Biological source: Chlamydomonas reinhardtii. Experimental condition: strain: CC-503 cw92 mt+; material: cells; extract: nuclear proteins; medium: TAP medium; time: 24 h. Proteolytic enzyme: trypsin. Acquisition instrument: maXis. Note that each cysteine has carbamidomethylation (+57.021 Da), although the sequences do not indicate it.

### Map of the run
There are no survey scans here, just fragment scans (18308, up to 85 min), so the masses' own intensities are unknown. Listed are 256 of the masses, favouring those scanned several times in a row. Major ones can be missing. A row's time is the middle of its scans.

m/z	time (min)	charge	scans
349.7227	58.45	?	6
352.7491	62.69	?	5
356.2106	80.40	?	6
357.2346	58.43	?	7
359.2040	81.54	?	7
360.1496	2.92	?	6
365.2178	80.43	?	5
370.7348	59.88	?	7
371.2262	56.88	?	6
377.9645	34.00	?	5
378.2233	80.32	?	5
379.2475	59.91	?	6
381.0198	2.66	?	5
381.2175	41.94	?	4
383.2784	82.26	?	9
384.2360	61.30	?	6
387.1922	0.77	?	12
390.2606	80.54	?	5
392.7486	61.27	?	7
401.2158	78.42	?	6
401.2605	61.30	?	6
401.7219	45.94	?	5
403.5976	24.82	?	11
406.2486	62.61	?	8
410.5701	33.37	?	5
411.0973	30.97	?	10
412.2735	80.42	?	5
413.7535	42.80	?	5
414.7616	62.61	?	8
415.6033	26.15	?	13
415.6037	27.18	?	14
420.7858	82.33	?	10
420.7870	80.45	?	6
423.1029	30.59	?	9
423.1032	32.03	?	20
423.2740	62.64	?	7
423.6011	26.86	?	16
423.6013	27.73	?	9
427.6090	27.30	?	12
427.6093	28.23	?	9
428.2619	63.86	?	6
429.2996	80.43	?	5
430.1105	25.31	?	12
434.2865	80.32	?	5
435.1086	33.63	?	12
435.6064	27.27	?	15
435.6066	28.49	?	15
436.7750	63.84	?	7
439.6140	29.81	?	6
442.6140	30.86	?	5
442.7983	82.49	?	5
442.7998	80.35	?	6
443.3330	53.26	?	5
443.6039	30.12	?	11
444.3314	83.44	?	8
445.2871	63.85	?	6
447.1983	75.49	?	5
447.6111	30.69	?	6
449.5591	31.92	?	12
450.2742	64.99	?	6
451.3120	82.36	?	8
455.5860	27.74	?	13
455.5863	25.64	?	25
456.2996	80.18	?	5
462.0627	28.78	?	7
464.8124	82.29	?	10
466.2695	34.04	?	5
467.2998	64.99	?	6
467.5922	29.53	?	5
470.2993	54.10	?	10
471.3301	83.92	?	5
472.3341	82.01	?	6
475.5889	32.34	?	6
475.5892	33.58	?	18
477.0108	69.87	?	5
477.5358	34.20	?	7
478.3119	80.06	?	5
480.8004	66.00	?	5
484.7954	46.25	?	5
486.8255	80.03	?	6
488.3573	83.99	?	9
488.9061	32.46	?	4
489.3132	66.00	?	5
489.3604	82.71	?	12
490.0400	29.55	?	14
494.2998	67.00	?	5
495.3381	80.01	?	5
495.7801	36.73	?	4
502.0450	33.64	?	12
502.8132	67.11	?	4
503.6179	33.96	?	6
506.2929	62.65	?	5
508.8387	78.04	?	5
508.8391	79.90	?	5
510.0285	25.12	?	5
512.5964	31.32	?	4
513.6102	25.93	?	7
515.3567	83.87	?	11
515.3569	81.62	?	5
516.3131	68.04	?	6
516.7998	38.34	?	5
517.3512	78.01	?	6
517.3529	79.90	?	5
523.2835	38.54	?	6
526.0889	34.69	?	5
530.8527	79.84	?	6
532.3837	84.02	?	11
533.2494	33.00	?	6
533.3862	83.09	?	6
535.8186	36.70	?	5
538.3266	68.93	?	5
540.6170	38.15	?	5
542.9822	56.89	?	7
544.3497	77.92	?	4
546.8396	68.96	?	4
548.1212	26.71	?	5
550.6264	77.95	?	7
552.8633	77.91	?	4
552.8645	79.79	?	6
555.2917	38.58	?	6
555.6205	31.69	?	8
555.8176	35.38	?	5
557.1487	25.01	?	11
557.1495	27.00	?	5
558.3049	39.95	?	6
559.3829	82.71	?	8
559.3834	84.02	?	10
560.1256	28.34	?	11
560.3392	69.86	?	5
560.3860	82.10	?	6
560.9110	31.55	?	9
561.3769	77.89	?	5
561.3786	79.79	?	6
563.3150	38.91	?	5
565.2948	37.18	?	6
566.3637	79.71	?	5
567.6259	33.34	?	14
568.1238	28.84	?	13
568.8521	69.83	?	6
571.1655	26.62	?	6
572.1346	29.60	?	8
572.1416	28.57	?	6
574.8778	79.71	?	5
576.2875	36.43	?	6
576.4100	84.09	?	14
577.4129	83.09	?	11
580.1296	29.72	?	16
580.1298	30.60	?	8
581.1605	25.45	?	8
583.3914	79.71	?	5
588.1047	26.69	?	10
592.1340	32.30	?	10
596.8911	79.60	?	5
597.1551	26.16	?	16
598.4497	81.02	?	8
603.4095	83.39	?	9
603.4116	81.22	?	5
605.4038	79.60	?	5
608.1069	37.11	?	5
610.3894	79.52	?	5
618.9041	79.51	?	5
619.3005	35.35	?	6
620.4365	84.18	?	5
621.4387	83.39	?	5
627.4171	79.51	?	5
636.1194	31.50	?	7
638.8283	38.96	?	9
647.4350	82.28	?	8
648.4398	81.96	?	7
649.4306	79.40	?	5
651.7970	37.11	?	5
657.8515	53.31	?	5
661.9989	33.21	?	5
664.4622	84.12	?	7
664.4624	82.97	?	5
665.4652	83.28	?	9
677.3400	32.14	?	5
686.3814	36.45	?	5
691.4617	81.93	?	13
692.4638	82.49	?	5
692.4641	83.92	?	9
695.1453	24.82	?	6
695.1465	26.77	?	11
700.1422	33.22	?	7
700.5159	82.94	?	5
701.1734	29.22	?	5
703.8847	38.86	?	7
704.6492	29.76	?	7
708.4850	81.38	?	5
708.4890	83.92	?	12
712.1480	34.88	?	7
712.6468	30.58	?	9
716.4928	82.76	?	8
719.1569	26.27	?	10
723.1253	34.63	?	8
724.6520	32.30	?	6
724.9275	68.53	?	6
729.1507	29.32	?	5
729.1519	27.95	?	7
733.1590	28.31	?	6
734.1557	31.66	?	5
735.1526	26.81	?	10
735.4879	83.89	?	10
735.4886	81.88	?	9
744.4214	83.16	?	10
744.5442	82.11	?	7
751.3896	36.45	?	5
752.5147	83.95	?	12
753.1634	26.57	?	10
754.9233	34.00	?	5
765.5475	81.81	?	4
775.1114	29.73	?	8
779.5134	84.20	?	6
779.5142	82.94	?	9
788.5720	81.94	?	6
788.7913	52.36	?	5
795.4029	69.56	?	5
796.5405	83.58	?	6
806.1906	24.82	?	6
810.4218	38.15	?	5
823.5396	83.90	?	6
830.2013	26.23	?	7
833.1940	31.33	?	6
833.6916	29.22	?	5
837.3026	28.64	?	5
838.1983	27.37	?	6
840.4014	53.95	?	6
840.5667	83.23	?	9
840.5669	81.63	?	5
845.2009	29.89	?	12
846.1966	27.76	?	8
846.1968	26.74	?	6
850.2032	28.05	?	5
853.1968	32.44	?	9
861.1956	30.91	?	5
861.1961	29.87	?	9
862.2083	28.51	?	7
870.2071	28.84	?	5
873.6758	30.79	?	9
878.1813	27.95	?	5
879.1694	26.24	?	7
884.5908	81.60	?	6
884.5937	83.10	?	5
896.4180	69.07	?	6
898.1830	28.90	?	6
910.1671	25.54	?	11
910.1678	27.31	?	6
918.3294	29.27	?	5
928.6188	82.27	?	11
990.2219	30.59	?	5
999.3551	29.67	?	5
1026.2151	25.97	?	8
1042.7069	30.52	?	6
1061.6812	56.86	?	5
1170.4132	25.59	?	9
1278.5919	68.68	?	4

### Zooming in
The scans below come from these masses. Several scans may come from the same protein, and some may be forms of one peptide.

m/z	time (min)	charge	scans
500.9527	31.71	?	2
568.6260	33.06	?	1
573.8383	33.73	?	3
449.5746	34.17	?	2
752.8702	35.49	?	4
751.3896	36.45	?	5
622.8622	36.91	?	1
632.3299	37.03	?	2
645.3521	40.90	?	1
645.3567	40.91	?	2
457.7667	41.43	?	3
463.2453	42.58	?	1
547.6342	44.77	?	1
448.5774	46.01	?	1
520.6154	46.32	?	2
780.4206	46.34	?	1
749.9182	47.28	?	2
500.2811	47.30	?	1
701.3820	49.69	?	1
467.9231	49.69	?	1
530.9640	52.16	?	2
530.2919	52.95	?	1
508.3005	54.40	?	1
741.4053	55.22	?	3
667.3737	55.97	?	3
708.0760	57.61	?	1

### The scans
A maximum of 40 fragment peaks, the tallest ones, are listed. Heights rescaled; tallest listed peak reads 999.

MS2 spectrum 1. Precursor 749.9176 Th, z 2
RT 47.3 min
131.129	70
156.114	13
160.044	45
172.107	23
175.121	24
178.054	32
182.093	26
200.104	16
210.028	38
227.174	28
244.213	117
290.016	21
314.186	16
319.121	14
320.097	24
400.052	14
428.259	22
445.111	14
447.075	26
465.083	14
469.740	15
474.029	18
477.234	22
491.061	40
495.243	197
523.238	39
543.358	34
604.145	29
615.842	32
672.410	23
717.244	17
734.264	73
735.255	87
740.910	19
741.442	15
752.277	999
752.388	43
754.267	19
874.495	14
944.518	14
Interpreted peaks: 175.121 is y1 | 543.358 is y5 | 672.410 is y6 | 200.104 is b2 | 182.093 is b2-H2O | 469.740 is b9-H2O^2 | 172.107 is a2 | 740.910 is precursor-H2O^2
First choice: QALEASRAELLAAR
Match confidence: fairly confident
Source protein: Uncharacterized protein (CHLRE_06g259100v5, A0A2K3DMK6)

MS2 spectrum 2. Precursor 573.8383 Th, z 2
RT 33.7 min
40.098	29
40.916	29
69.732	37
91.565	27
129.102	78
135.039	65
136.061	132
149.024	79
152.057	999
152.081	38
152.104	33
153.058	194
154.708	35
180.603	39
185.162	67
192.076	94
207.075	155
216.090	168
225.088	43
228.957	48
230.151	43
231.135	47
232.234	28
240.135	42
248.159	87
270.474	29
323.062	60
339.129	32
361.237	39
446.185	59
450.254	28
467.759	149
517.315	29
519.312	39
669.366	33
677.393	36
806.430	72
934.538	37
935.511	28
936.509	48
Interpreted peaks: 248.159 is y2 | 519.312 is y5 | 677.393 is y7 | 806.430 is y8 | 934.538 is y9 | 467.759 is y9^2 | 129.102 is y1-H2O | 230.151 is y2-H2O | 231.135 is y2-NH3 | 185.162 is a2
First choice: LVKEASSAITK
Match confidence: confident
Source protein: Uncharacterized protein (CHLRE_06g259100v5, A0A2K3DMK6)

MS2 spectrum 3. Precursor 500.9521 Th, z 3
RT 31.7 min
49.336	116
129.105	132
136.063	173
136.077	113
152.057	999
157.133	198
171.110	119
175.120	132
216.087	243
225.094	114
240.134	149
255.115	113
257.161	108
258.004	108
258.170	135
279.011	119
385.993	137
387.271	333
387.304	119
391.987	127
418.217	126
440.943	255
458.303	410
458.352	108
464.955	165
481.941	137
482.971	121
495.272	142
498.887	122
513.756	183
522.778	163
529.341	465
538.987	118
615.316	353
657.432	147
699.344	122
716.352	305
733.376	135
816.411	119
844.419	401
Interpreted peaks: 175.120 is y1 | 387.271 is y3 | 458.303 is y4 | 529.341 is y5 | 657.432 is y6 | 615.316 is b5 | 716.352 is b6 | 844.419 is b7 | 257.161 is y2-NH3 | 699.344 is b6-NH3 | 513.756 is b9-NH3^2 | 816.411 is a7 | 495.272 is precursor-NH3^3
First choice: VRETETQKAALVR
Match confidence: confident
Source protein: Uncharacterized protein (CHLRE_06g259100v5, A0A2K3DMK6)

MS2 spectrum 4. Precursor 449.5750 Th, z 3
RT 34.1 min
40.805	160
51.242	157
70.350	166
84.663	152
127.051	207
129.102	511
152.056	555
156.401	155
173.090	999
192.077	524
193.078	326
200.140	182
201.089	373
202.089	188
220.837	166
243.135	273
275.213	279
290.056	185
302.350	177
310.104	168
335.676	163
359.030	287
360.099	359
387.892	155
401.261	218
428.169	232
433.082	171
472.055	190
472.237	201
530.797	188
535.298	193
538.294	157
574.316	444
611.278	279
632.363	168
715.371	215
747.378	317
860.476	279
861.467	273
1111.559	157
Interpreted peaks: 275.213 is y2 | 632.363 is y5 | 747.378 is y6 | 860.476 is y7 | 201.089 is b2 | 715.371 is b7 | 129.102 is y1-H2O | 173.090 is a2
First choice: AESAKLDDELKK
Match confidence: fairly confident
Source protein: Uncharacterized protein (CHLRE_06g259100v5, A0A2K3DMK6)

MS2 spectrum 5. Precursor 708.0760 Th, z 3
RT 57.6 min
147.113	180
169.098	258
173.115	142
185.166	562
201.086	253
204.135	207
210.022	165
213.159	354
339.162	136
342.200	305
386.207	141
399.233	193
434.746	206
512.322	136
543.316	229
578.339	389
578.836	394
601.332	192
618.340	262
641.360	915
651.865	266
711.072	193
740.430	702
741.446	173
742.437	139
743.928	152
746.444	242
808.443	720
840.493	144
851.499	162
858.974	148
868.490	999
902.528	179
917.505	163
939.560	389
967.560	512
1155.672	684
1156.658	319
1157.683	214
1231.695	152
Interpreted peaks: 147.113 is y1 | 204.135 is y2 | 618.340 is y6 | 746.444 is y7 | 1155.672 is y11 | 578.339 is y11^2 | 741.446 is y14^2 | 399.233 is b3 | 512.322 is b4 | 641.360 is b5 | 740.430 is b6 | 868.490 is b7 | 434.746 is b7^2 | 967.560 is b8 | 1231.695 is b11-NH3 | 743.928 is b13-H2O^2 | 840.493 is a7 | 939.560 is a8 | 169.098 is int(PA) | 342.200 is int(LEV) | 386.207 is int(QKE) | 578.836 is y11^2+i
First choice: LRELEVQVPALQKELATGK
Match confidence: confident
Source protein: Uncharacterized protein (CHLRE_06g259100v5, A0A2K3DMK6)

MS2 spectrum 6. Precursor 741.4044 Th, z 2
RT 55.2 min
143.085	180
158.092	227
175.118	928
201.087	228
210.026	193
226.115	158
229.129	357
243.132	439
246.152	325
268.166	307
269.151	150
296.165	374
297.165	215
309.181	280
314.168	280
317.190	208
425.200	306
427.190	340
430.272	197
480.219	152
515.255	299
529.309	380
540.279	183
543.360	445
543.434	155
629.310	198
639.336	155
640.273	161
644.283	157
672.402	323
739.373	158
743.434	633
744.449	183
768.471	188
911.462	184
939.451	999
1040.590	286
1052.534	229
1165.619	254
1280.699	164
Relative to scan 1, the neutral mass is about 17.03 Da lighter. Shared peaks include scan 1's y1, y5 and y6.
Interpreted peaks: 175.118 is y1 | 246.152 is y2 | 317.190 is y3 | 430.272 is y4 | 543.360 is y5 | 672.402 is y6 | 743.434 is y7 | 529.309 is y10^2 | 296.165 is b3 | 425.200 is b4 | 739.373 is b7 | 939.451 is b9 | 1052.534 is b10 | 1165.619 is b11 | 158.092 is y1-NH3 | 229.129 is y2-NH3 | 1040.590 is y10-NH3 | 268.166 is a3 | 911.462 is a9 | 201.087 is int(EA) | 243.132 is int(LE) | 314.168 is int(ALE)
First choice: [-17.0265]-QALEASRAELLAAR
Match confidence: confident
Source protein: Uncharacterized protein (CHLRE_06g259100v5, A0A2K3DMK6)

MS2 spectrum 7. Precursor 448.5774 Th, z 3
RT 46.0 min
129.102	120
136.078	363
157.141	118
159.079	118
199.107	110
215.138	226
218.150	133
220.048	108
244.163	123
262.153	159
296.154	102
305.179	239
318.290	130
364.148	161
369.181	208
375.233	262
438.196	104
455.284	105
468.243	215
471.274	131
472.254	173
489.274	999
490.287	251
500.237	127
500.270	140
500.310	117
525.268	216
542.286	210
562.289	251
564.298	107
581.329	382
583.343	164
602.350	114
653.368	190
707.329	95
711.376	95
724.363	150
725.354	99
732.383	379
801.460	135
Interpreted peaks: 262.153 is y2 | 375.233 is y3 | 489.274 is y4 | 602.350 is y5 | 801.460 is y7 | 471.274 is y4-H2O | 472.254 is y4-NH3 | 525.268 is b5-H2O | 724.363 is b7-H2O | 725.354 is b7-NH3 | 159.079 is a2
First choice: EGDLKQALNISR
Match confidence: leaning
Source protein: Uncharacterized protein (CHLRE_06g259100v5, A0A2K3DMK6), if the peptide is right

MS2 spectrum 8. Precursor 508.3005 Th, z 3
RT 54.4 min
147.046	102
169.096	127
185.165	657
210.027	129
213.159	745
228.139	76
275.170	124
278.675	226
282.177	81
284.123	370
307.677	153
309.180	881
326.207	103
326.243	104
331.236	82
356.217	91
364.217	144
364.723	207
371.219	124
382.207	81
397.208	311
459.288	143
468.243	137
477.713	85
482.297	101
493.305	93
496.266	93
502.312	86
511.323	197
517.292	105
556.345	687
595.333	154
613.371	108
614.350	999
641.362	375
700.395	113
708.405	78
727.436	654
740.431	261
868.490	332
Compared with scan 5, the neutral mass is about 599.33 Da lighter. The peaks in common include that scan's b5, b6 and b7. Moved by the same mass, divided by the ion's charge: that scan's y11 to 556.345 (y5 here), y11^2 to 278.675 (y5^2 here).
Interpreted peaks: 275.170 is y2 | 459.288 is y4 | 556.345 is y5 | 278.675 is y5^2 | 641.362 is b5 | 740.431 is b6 | 868.490 is b7 | 382.207 is b3-NH3
First choice: LRELEVQVPALQK
Match confidence: confident
Source protein: Uncharacterized protein (CHLRE_06g259100v5, A0A2K3DMK6)

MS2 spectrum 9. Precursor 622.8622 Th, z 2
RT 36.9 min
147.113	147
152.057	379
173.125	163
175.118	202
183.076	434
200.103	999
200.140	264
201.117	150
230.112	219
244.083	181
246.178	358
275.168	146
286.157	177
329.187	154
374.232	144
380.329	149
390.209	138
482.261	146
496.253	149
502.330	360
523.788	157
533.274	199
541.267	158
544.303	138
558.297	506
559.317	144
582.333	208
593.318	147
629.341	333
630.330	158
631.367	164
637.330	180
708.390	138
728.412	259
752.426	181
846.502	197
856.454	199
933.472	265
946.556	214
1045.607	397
Interpreted peaks: 147.113 is y1 | 246.178 is y2 | 374.232 is y3 | 502.330 is y4 | 631.367 is y5 | 946.556 is y8 | 1045.607 is y9 | 200.103 is b2 | 183.076 is b2-NH3
First choice: AQVTTLEKQVK
Match confidence: confident
Source protein: Uncharacterized protein (CHLRE_06g259100v5, A0A2K3DMK6)

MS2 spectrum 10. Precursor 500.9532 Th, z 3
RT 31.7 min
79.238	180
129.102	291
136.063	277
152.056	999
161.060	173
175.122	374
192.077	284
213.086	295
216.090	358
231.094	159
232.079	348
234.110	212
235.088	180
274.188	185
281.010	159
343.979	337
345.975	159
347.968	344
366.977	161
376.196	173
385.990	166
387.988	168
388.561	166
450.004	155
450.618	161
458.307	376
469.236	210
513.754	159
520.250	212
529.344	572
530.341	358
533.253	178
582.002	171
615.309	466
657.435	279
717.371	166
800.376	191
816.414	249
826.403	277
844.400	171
Same precursor as scan 3 and at about the same time. Shared peaks include scan 3's b5, b7, y1, y4, y5 and y6.
Interpreted peaks: 175.122 is y1 | 274.188 is y2 | 458.307 is y4 | 529.344 is y5 | 657.435 is y6 | 615.309 is b5 | 844.400 is b7 | 469.236 is b4-NH3 | 826.403 is b7-H2O | 816.414 is a7
First choice: VRETETQKAALVR
Match confidence: confident
Source protein: Uncharacterized protein (CHLRE_06g259100v5, A0A2K3DMK6)

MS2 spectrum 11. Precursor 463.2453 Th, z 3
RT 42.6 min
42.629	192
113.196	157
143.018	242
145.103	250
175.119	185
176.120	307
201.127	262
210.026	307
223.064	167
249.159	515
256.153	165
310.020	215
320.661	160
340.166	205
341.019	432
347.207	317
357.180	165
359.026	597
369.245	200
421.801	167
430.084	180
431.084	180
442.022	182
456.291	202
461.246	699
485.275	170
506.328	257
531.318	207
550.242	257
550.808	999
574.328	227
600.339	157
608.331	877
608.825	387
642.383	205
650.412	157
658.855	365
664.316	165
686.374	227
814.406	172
Interpreted peaks: 175.119 is y1 | 347.207 is y3 | 461.246 is y4 | 574.328 is y5 | 550.808 is y9^2 | 608.331 is y10^2 | 658.855 is y11^2 | 814.406 is b7 | 357.180 is int(ELN)
First choice: ATDLRQELNATR
Match confidence: confident
Source protein: Uncharacterized protein (CHLRE_06g259100v5, A0A2K3DMK6)

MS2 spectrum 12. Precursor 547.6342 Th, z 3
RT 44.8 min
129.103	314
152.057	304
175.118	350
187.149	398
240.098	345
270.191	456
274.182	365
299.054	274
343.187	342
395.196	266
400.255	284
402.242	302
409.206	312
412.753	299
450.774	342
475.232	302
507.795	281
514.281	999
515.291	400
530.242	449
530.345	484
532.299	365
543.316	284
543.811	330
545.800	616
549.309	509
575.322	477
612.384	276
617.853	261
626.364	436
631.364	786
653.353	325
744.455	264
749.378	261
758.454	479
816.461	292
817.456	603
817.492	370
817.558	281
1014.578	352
Interpreted peaks: 175.118 is y1 | 274.182 is y2 | 402.242 is y3 | 530.345 is y4 | 758.454 is y6 | 240.098 is b2 | 653.353 is b6 | 612.384 is y5-NH3
First choice: [-17.0265]-QQATKLETEVKQVR
Match confidence: fairly confident
Source protein: Uncharacterized protein (CHLRE_06g259100v5, A0A2K3DMK6)

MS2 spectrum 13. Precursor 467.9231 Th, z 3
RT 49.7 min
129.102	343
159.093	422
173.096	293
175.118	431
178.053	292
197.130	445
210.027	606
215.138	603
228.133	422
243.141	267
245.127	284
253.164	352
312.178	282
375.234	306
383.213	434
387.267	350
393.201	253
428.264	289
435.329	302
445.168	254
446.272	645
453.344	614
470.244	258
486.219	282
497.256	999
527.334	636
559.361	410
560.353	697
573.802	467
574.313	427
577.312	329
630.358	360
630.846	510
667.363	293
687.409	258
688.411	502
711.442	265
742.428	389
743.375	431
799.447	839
Interpreted peaks: 175.118 is y1 | 375.234 is y3 | 446.272 is y4 | 577.312 is y5 | 573.802 is y10^2 | 245.127 is y2-NH3 | 428.264 is y4-H2O | 470.244 is b9-NH3^2
First choice: AALVRDAQMALSR
Match confidence: confident
Source protein: Uncharacterized protein (CHLRE_06g259100v5, A0A2K3DMK6)

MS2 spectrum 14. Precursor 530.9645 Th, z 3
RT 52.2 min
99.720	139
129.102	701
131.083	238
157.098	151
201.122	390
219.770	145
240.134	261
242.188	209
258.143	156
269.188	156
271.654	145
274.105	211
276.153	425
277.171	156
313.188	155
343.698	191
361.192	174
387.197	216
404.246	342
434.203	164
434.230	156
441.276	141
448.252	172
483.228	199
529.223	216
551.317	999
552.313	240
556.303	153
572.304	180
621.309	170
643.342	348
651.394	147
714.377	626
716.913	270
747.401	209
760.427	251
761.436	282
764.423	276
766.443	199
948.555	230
Interpreted peaks: 276.153 is y2 | 404.246 is y3 | 551.317 is y4 | 764.423 is y6 | 948.555 is y8 | 716.913 is y12^2 | 760.427 is y13^2 | 274.105 is b3 | 258.143 is b5^2 | 643.342 is b6 | 714.377 is b7 | 129.102 is y1-H2O | 747.401 is y6-NH3 | 131.083 is a2 | 242.188 is int(LK) | 313.188 is int(QAL)
First choice: ASDLKQALNVFKEK
Match confidence: confident
Source protein: Uncharacterized protein (CHLRE_06g259100v5, A0A2K3DMK6)

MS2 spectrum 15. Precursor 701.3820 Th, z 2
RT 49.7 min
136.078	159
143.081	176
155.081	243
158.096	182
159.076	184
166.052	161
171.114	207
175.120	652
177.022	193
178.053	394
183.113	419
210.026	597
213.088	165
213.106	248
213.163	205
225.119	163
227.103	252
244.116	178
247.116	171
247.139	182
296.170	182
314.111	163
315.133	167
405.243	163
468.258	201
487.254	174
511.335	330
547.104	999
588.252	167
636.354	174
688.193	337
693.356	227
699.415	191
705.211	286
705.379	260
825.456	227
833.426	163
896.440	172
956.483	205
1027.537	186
Interpreted peaks: 175.120 is y1 | 705.379 is y6 | 143.081 is b2 | 511.335 is b5 | 825.456 is b8 | 956.483 is b9 | 1027.537 is b10
First choice: AALVRDAQMALSR
Match confidence: confident
Source protein: Uncharacterized protein (CHLRE_06g259100v5, A0A2K3DMK6)

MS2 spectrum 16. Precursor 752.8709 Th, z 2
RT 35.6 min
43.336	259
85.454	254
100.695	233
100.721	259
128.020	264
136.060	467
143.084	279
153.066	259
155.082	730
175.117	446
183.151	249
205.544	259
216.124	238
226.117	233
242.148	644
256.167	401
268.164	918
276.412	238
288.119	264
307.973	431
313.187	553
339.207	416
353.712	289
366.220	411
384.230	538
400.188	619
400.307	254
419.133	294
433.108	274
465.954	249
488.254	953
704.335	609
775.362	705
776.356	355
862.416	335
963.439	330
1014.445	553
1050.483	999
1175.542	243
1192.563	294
Interpreted peaks: 175.117 is y1 | 488.254 is y4 | 704.335 is y6 | 775.362 is y7 | 862.416 is y8 | 963.439 is y9 | 1050.483 is y10 | 1192.563 is y12 | 242.148 is b3 | 313.187 is b4 | 384.230 is b5 | 400.188 is y3-NH3 | 1175.542 is y12-NH3 | 366.220 is b5-H2O | 256.167 is int(LAA) | 288.119 is int(ASE)
First choice: AGLAAASTSASEANQR
Match confidence: confident
Source protein: Uncharacterized protein (CHLRE_06g259100v5, A0A2K3DMK6)

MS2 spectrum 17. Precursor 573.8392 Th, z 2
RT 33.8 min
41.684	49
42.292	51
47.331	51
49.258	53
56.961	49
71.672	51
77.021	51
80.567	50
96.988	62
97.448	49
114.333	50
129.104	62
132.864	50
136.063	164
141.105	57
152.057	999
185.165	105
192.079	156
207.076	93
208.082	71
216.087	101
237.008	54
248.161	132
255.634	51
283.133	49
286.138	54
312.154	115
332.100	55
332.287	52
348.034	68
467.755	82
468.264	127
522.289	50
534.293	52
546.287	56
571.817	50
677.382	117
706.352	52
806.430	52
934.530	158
The same precursor as scan 2 and at about the same time. The peaks in common include that scan's y2, y7, y8, y9 and y9^2.
Interpreted peaks: 248.161 is y2 | 677.382 is y7 | 806.430 is y8 | 934.530 is y9 | 467.755 is y9^2 | 129.104 is y1-H2O | 185.165 is a2
First choice: LVKEASSAITK
Match confidence: fairly confident
Source protein: Uncharacterized protein (CHLRE_06g259100v5, A0A2K3DMK6)

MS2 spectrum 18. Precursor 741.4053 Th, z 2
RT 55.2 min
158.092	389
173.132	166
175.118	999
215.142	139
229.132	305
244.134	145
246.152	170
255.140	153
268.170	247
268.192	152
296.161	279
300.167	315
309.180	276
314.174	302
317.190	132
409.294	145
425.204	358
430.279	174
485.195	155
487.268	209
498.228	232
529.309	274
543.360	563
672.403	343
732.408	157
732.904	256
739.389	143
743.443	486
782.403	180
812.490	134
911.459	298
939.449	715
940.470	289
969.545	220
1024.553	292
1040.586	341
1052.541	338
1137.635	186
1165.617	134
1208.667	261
Same precursor as scan 6 and at about the same time. The peaks in common include that scan's y1, y2, y3, y4, y5, y6, y7 and y10^2.
Interpreted peaks: 175.118 is y1 | 246.152 is y2 | 317.190 is y3 | 430.279 is y4 | 543.360 is y5 | 672.403 is y6 | 743.443 is y7 | 529.309 is y10^2 | 296.161 is b3 | 425.204 is b4 | 939.449 is b9 | 1052.541 is b10 | 1165.617 is b11 | 158.092 is y1-NH3 | 229.132 is y2-NH3 | 300.167 is y3-NH3 | 969.545 is y9-NH3 | 1040.586 is y10-NH3 | 268.170 is a3 | 911.459 is a9 | 732.408 is precursor-H2O^2 | 732.904 is precursor-NH3^2
First choice: [-17.0265]-QALEASRAELLAAR
Match confidence: confident
Source protein: Uncharacterized protein (CHLRE_06g259100v5, A0A2K3DMK6)

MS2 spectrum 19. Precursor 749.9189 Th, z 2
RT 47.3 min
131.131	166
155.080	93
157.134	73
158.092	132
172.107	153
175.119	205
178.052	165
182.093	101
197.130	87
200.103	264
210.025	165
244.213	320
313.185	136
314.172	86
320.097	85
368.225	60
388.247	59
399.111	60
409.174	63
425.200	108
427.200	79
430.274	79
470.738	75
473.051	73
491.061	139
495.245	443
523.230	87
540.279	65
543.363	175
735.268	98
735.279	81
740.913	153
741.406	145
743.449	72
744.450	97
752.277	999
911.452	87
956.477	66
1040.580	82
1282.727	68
Same precursor as scan 1 and at about the same time. Shared peaks include that scan's b2, y1 and y5.
Interpreted peaks: 175.119 is y1 | 430.274 is y4 | 543.363 is y5 | 743.449 is y7 | 200.103 is b2 | 313.185 is b3 | 956.477 is b9 | 158.092 is y1-NH3 | 1040.580 is y10-NH3 | 1282.727 is y12-NH3 | 182.093 is b2-H2O | 425.200 is b4-NH3 | 172.107 is a2 | 740.913 is precursor-H2O^2 | 741.406 is precursor-NH3^2 | 314.172 is int(ALE)
First choice: QALEASRAELLAAR
Match confidence: fairly confident
Source protein: Uncharacterized protein (CHLRE_06g259100v5, A0A2K3DMK6)

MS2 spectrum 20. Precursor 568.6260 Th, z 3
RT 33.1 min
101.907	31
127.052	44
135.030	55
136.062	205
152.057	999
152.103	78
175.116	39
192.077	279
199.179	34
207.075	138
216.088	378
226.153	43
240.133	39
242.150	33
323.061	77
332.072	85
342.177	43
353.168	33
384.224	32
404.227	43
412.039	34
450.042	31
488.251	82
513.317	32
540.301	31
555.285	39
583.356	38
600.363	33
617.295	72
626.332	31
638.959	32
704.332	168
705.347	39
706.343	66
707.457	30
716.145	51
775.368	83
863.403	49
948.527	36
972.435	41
Relative to scan 16, this peptide measures about 199.13 Da heavier. The peaks in common include that scan's y1, y4, y6 and y7. Shifted by that mass: that scan's b5 to 583.356 (b7 here).
Interpreted peaks: 175.116 is y1 | 488.251 is y4 | 617.295 is y5 | 704.332 is y6 | 775.368 is y7 | 583.356 is b7
First choice: AKAGLAAASTSASEANQR
Match confidence: fairly confident
Source protein: Uncharacterized protein (CHLRE_06g259100v5, A0A2K3DMK6)

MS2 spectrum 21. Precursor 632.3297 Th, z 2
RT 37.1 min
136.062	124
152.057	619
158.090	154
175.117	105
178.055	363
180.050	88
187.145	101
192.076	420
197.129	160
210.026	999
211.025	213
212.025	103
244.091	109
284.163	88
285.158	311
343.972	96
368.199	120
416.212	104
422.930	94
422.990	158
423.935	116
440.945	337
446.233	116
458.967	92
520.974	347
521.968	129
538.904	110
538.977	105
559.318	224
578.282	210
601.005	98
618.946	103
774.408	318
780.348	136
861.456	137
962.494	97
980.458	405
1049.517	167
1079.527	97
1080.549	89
Interpreted peaks: 175.117 is y1 | 446.233 is y4 | 559.318 is y5 | 774.408 is y7 | 861.456 is y8 | 962.494 is y9 | 1049.517 is y10 | 158.090 is y1-NH3 | 197.129 is b2-H2O | 284.163 is b3-H2O | 187.145 is a2 | 416.212 is int(SSQL)
First choice: LTSTSSQLEAAR
Match confidence: confident
Source protein: Uncharacterized protein (CHLRE_06g259100v5, A0A2K3DMK6)

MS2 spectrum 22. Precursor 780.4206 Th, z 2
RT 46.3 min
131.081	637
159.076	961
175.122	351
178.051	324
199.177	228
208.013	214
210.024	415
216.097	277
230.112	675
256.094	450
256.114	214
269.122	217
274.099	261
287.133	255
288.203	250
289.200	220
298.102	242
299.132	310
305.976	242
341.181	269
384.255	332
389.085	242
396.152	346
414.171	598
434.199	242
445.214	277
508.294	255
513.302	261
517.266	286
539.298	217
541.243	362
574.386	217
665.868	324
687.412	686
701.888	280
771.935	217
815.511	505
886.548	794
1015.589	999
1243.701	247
Interpreted peaks: 175.122 is y1 | 288.203 is y2 | 687.412 is y6 | 815.511 is y7 | 886.548 is y8 | 1015.589 is y9 | 508.294 is y9^2 | 1243.701 is y11 | 665.868 is y12^2 | 159.076 is b2 | 230.112 is b3 | 384.255 is y3-NH3 | 299.132 is b4-H2O | 131.081 is a2 | 216.097 is int(NT) | 269.122 is int(NTA-H2O) | 287.133 is int(NTA)
First choice: SAASDLEAKNTALIR
Match confidence: confident
Source protein: Uncharacterized protein (CHLRE_06g259100v5, A0A2K3DMK6)

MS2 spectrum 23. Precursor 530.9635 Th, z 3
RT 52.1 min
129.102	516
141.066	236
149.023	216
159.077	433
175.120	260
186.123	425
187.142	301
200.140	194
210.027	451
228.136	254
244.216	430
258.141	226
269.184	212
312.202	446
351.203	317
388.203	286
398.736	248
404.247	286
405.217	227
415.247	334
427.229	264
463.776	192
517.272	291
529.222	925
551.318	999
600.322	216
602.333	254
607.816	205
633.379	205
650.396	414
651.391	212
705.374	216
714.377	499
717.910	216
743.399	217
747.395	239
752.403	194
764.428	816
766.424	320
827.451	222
The same precursor as scan 14 and at about the same time. Recurring here: scan 14's b5^2, b7, y3, y4 and y6.
Interpreted peaks: 404.247 is y3 | 551.318 is y4 | 650.396 is y5 | 764.428 is y6 | 159.077 is b2 | 258.141 is b5^2 | 714.377 is b7 | 827.451 is b8 | 129.102 is y1-H2O | 747.395 is y6-NH3 | 141.066 is b2-H2O | 427.229 is int(QALN)
First choice: ASDLKQALNVFKEK
Match confidence: confident
Source protein: Uncharacterized protein (CHLRE_06g259100v5, A0A2K3DMK6)

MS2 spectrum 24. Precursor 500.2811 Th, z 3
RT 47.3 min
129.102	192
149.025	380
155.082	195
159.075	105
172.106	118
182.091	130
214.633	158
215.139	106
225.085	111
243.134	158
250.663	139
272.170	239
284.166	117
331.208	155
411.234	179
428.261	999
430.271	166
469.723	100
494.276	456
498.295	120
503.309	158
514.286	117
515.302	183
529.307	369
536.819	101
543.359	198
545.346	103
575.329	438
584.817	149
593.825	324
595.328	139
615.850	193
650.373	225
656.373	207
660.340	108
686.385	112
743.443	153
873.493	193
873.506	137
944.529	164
Same neutral mass as scan 19, in a different charge state and at about the same time. The peaks in common include scan 19's y4, y5 and y7.
Interpreted peaks: 430.271 is y4 | 543.359 is y5 | 743.443 is y7 | 529.307 is y10^2 | 593.825 is y11^2 | 650.373 is y12^2 | 584.817 is y11-H2O^2 | 182.091 is b2-H2O | 172.106 is a2 | 494.276 is precursor-H2O^3
First choice: QALEASRAELLAAR
Match confidence: fairly confident
Source protein: Uncharacterized protein (CHLRE_06g259100v5, A0A2K3DMK6)

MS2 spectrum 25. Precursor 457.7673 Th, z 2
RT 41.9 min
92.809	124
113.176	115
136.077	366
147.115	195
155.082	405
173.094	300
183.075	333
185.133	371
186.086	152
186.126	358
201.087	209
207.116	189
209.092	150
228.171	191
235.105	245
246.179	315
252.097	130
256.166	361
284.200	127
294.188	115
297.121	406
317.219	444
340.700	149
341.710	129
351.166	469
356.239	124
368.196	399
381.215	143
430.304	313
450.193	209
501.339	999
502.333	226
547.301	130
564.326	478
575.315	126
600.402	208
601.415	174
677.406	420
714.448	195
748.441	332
Interpreted peaks: 147.115 is y1 | 246.179 is y2 | 317.219 is y3 | 430.304 is y4 | 501.339 is y5 | 600.402 is y6 | 714.448 is y7 | 201.087 is b2 | 228.171 is y2-H2O | 183.075 is b2-H2O | 297.121 is b3-H2O | 173.094 is a2 | 256.166 is int(ALA)
First choice: EANVALAVK
Match confidence: confident
Source protein: Uncharacterized protein (CHLRE_06g259100v5, A0A2K3DMK6)

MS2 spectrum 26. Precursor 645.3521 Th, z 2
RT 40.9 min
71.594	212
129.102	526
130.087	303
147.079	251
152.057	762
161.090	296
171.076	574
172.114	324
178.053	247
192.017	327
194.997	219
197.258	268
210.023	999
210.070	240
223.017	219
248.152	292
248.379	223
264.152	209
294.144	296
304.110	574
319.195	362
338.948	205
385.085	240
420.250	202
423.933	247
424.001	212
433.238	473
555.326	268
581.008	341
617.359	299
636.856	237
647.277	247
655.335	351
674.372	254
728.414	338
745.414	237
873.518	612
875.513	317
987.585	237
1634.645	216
Interpreted peaks: 319.195 is y3 | 433.238 is y4 | 617.359 is y6 | 745.414 is y7 | 873.518 is y8 | 304.110 is b3 | 129.102 is y1-H2O | 130.087 is y1-NH3 | 171.076 is b2-H2O | 655.335 is b6-H2O | 161.090 is a2
First choice: STDLKQALNATK
Match confidence: confident
Source protein: Uncharacterized protein (CHLRE_06g259100v5, A0A2K3DMK6)

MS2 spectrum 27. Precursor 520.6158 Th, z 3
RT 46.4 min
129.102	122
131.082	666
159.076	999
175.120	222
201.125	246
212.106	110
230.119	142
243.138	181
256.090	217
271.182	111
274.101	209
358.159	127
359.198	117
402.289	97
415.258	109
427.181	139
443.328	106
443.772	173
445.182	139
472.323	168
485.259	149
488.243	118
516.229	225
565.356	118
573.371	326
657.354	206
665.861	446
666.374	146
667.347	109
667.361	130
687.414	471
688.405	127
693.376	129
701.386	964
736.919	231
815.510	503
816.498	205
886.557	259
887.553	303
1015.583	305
The same neutral mass as scan 22, at another charge and at about the same time. Shared peaks include scan 22's b2, y1, y6, y7, y8, y9 and y12^2.
Interpreted peaks: 175.120 is y1 | 472.323 is y4 | 573.371 is y5 | 687.414 is y6 | 815.510 is y7 | 886.557 is y8 | 443.772 is y8^2 | 1015.583 is y9 | 665.861 is y12^2 | 701.386 is y13^2 | 736.919 is y14^2 | 159.076 is b2 | 693.376 is b14^2 | 271.182 is y2-NH3 | 657.354 is y12-NH3^2 | 212.106 is b3-H2O | 131.082 is a2 | 256.090 is int(ASD-H2O) | 274.101 is int(ASD) | 358.159 is int(DLE)
First choice: SAASDLEAKNTALIR
Match confidence: confident
Source protein: Uncharacterized protein (CHLRE_06g259100v5, A0A2K3DMK6)

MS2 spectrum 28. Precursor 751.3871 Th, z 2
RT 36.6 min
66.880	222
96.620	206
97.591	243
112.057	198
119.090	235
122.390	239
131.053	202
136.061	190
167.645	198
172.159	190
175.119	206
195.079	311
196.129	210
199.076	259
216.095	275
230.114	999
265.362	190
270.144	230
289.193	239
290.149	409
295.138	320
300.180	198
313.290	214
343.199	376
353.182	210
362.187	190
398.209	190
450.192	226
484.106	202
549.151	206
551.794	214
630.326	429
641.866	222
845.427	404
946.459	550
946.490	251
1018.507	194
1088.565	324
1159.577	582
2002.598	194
Interpreted peaks: 175.119 is y1 | 630.326 is y6 | 845.427 is y8 | 946.459 is y9 | 1088.565 is y11 | 1159.577 is y12 | 230.114 is b2 | 343.199 is b3
First choice: TQLAAATSQAQAANR
Match confidence: confident
Source protein: Uncharacterized protein (CHLRE_06g259100v5, A0A2K3DMK6)

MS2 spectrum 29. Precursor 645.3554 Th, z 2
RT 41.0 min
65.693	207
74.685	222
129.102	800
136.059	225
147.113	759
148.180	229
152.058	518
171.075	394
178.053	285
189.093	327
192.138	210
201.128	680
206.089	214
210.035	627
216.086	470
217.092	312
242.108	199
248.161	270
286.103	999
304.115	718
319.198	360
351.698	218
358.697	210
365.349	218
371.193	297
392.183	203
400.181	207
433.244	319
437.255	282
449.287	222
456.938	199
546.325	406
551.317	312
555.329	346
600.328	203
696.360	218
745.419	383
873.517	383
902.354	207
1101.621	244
The same precursor as scan 26 and at about the same time. Shared peaks include that scan's b3, y3, y4, y7 and y8.
Interpreted peaks: 147.113 is y1 | 248.161 is y2 | 319.198 is y3 | 433.244 is y4 | 546.325 is y5 | 745.419 is y7 | 873.517 is y8 | 437.255 is y8^2 | 1101.621 is y10 | 551.317 is y10^2 | 304.115 is b3 | 129.102 is y1-H2O | 600.328 is y6-NH3 | 171.075 is b2-H2O | 286.103 is b3-H2O
First choice: STDLKQALNATK
Match confidence: confident
Source protein: Uncharacterized protein (CHLRE_06g259100v5, A0A2K3DMK6)

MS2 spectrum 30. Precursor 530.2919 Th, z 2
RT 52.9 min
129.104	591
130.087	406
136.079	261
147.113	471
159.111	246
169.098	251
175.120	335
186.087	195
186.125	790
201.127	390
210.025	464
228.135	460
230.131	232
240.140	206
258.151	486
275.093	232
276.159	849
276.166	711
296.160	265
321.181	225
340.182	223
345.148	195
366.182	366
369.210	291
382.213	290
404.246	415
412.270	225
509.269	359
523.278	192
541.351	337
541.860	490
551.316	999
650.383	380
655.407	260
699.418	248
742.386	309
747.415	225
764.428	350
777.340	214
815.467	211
Against scan 23, this peptide measures about 531.30 Da lighter. Recurring here: that scan's y3, y4, y5 and y6. Moved by the same mass: that scan's b8 to 296.160 (b3 here).
Interpreted peaks: 147.113 is y1 | 276.159 is y2 | 404.246 is y3 | 551.316 is y4 | 276.166 is y4^2 | 650.383 is y5 | 764.428 is y6 | 296.160 is b3 | 509.269 is b5 | 130.087 is y1-NH3 | 747.415 is y6-NH3
First choice: [-17.0265]-QALNVFKEK
Match confidence: confident
Source protein: Uncharacterized protein (CHLRE_06g259100v5, A0A2K3DMK6)

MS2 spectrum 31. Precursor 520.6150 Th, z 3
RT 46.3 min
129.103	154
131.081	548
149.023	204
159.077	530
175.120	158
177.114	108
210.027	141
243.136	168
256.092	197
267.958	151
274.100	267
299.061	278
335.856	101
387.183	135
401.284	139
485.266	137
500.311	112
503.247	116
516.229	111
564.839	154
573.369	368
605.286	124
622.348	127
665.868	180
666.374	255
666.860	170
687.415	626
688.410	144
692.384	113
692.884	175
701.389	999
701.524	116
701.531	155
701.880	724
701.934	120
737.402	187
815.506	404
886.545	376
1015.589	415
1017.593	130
Same precursor as scan 27 and at about the same time. Shared peaks include that scan's y1, y5, y6, y7, y8, y9, y12^2 and y13^2.
Interpreted peaks: 175.120 is y1 | 401.284 is y3 | 573.369 is y5 | 687.415 is y6 | 815.506 is y7 | 886.545 is y8 | 1015.589 is y9 | 564.839 is y10^2 | 622.348 is y11^2 | 665.868 is y12^2 | 701.389 is y13^2 | 159.077 is b2 | 692.384 is y13-H2O^2 | 692.884 is y13-NH3^2 | 131.081 is a2 | 256.092 is int(ASD-H2O) | 274.100 is int(ASD) | 666.374 is y12^2+i
First choice: SAASDLEAKNTALIR
Match confidence: confident
Source protein: Uncharacterized protein (CHLRE_06g259100v5, A0A2K3DMK6)

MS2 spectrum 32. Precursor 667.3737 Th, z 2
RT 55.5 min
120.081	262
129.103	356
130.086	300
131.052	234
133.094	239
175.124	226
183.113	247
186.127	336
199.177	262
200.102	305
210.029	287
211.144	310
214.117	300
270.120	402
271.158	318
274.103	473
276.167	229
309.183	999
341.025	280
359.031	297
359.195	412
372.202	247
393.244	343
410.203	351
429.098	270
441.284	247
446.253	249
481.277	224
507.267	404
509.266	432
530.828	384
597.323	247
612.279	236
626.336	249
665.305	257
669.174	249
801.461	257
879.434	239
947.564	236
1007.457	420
Interpreted peaks: 393.244 is y3 | 947.564 is y8 | 530.828 is y9^2 | 274.103 is b3 | 129.103 is y1-H2O | 130.086 is y1-NH3 | 120.081 is imm. F
First choice: ASDLKQALNVFK
Match confidence: fairly confident
Source protein: Uncharacterized protein (CHLRE_06g259100v5, A0A2K3DMK6)

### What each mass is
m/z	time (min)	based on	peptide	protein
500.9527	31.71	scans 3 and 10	VRETETQKAALVR	Uncharacterized protein (A0A2K3DMK6)
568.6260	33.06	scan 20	AKAGLAAASTSASEANQR	Uncharacterized protein (A0A2K3DMK6)
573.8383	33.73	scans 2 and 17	LVKEASSAITK	Uncharacterized protein (A0A2K3DMK6)
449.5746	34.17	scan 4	AESAKLDDELKK	Uncharacterized protein (A0A2K3DMK6)
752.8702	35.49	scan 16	AGLAAASTSASEANQR	Uncharacterized protein (A0A2K3DMK6)
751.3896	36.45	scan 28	TQLAAATSQAQAANR	Uncharacterized protein (A0A2K3DMK6)
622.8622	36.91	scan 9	AQVTTLEKQVK	Uncharacterized protein (A0A2K3DMK6)
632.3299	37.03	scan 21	LTSTSSQLEAAR	Uncharacterized protein (A0A2K3DMK6)
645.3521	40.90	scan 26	STDLKQALNATK	Uncharacterized protein (A0A2K3DMK6)
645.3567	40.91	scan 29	STDLKQALNATK	Uncharacterized protein (A0A2K3DMK6)
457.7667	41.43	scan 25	EANVALAVK	Uncharacterized protein (A0A2K3DMK6)
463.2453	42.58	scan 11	ATDLRQELNATR	Uncharacterized protein (A0A2K3DMK6)
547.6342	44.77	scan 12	[-17.0265]-QQATKLETEVKQVR	Uncharacterized protein (A0A2K3DMK6)
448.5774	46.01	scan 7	EGDLKQALNISR (uncertain)	Uncharacterized protein (A0A2K3DMK6), if the peptide is right
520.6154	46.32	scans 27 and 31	SAASDLEAKNTALIR	Uncharacterized protein (A0A2K3DMK6)
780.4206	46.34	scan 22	SAASDLEAKNTALIR	Uncharacterized protein (A0A2K3DMK6)
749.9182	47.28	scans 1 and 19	QALEASRAELLAAR	Uncharacterized protein (A0A2K3DMK6)
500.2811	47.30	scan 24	QALEASRAELLAAR	Uncharacterized protein (A0A2K3DMK6)
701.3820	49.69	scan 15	AALVRDAQMALSR	Uncharacterized protein (A0A2K3DMK6)
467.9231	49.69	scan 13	AALVRDAQMALSR	Uncharacterized protein (A0A2K3DMK6)
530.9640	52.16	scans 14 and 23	ASDLKQALNVFKEK	Uncharacterized protein (A0A2K3DMK6)
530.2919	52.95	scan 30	[-17.0265]-QALNVFKEK	Uncharacterized protein (A0A2K3DMK6)
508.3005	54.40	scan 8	LRELEVQVPALQK	Uncharacterized protein (A0A2K3DMK6)
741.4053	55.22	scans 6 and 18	[-17.0265]-QALEASRAELLAAR	Uncharacterized protein (A0A2K3DMK6)
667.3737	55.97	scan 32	ASDLKQALNVFK	Uncharacterized protein (A0A2K3DMK6)
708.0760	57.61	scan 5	LRELEVQVPALQKELATGK	Uncharacterized protein (A0A2K3DMK6)

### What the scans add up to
- Scans 1, 2, 3, 4, 5, 6, 8, 9, 10, 11, 12, 13, 14, 15, 16, 17, 18, 19, 20, 21, 22, 23, 24, 25, 26, 27, 28, 29, 30, 31 and 32: 20 peptides of Uncharacterized protein (CHLRE_06g259100v5, A0A2K3DMK6). These scans cover residues 569-588, 592-639, 660-689, 697-731, 744-758, 788-813, 830-841 and 847-869 of its 1304 residues. Scan 7 may belong here too.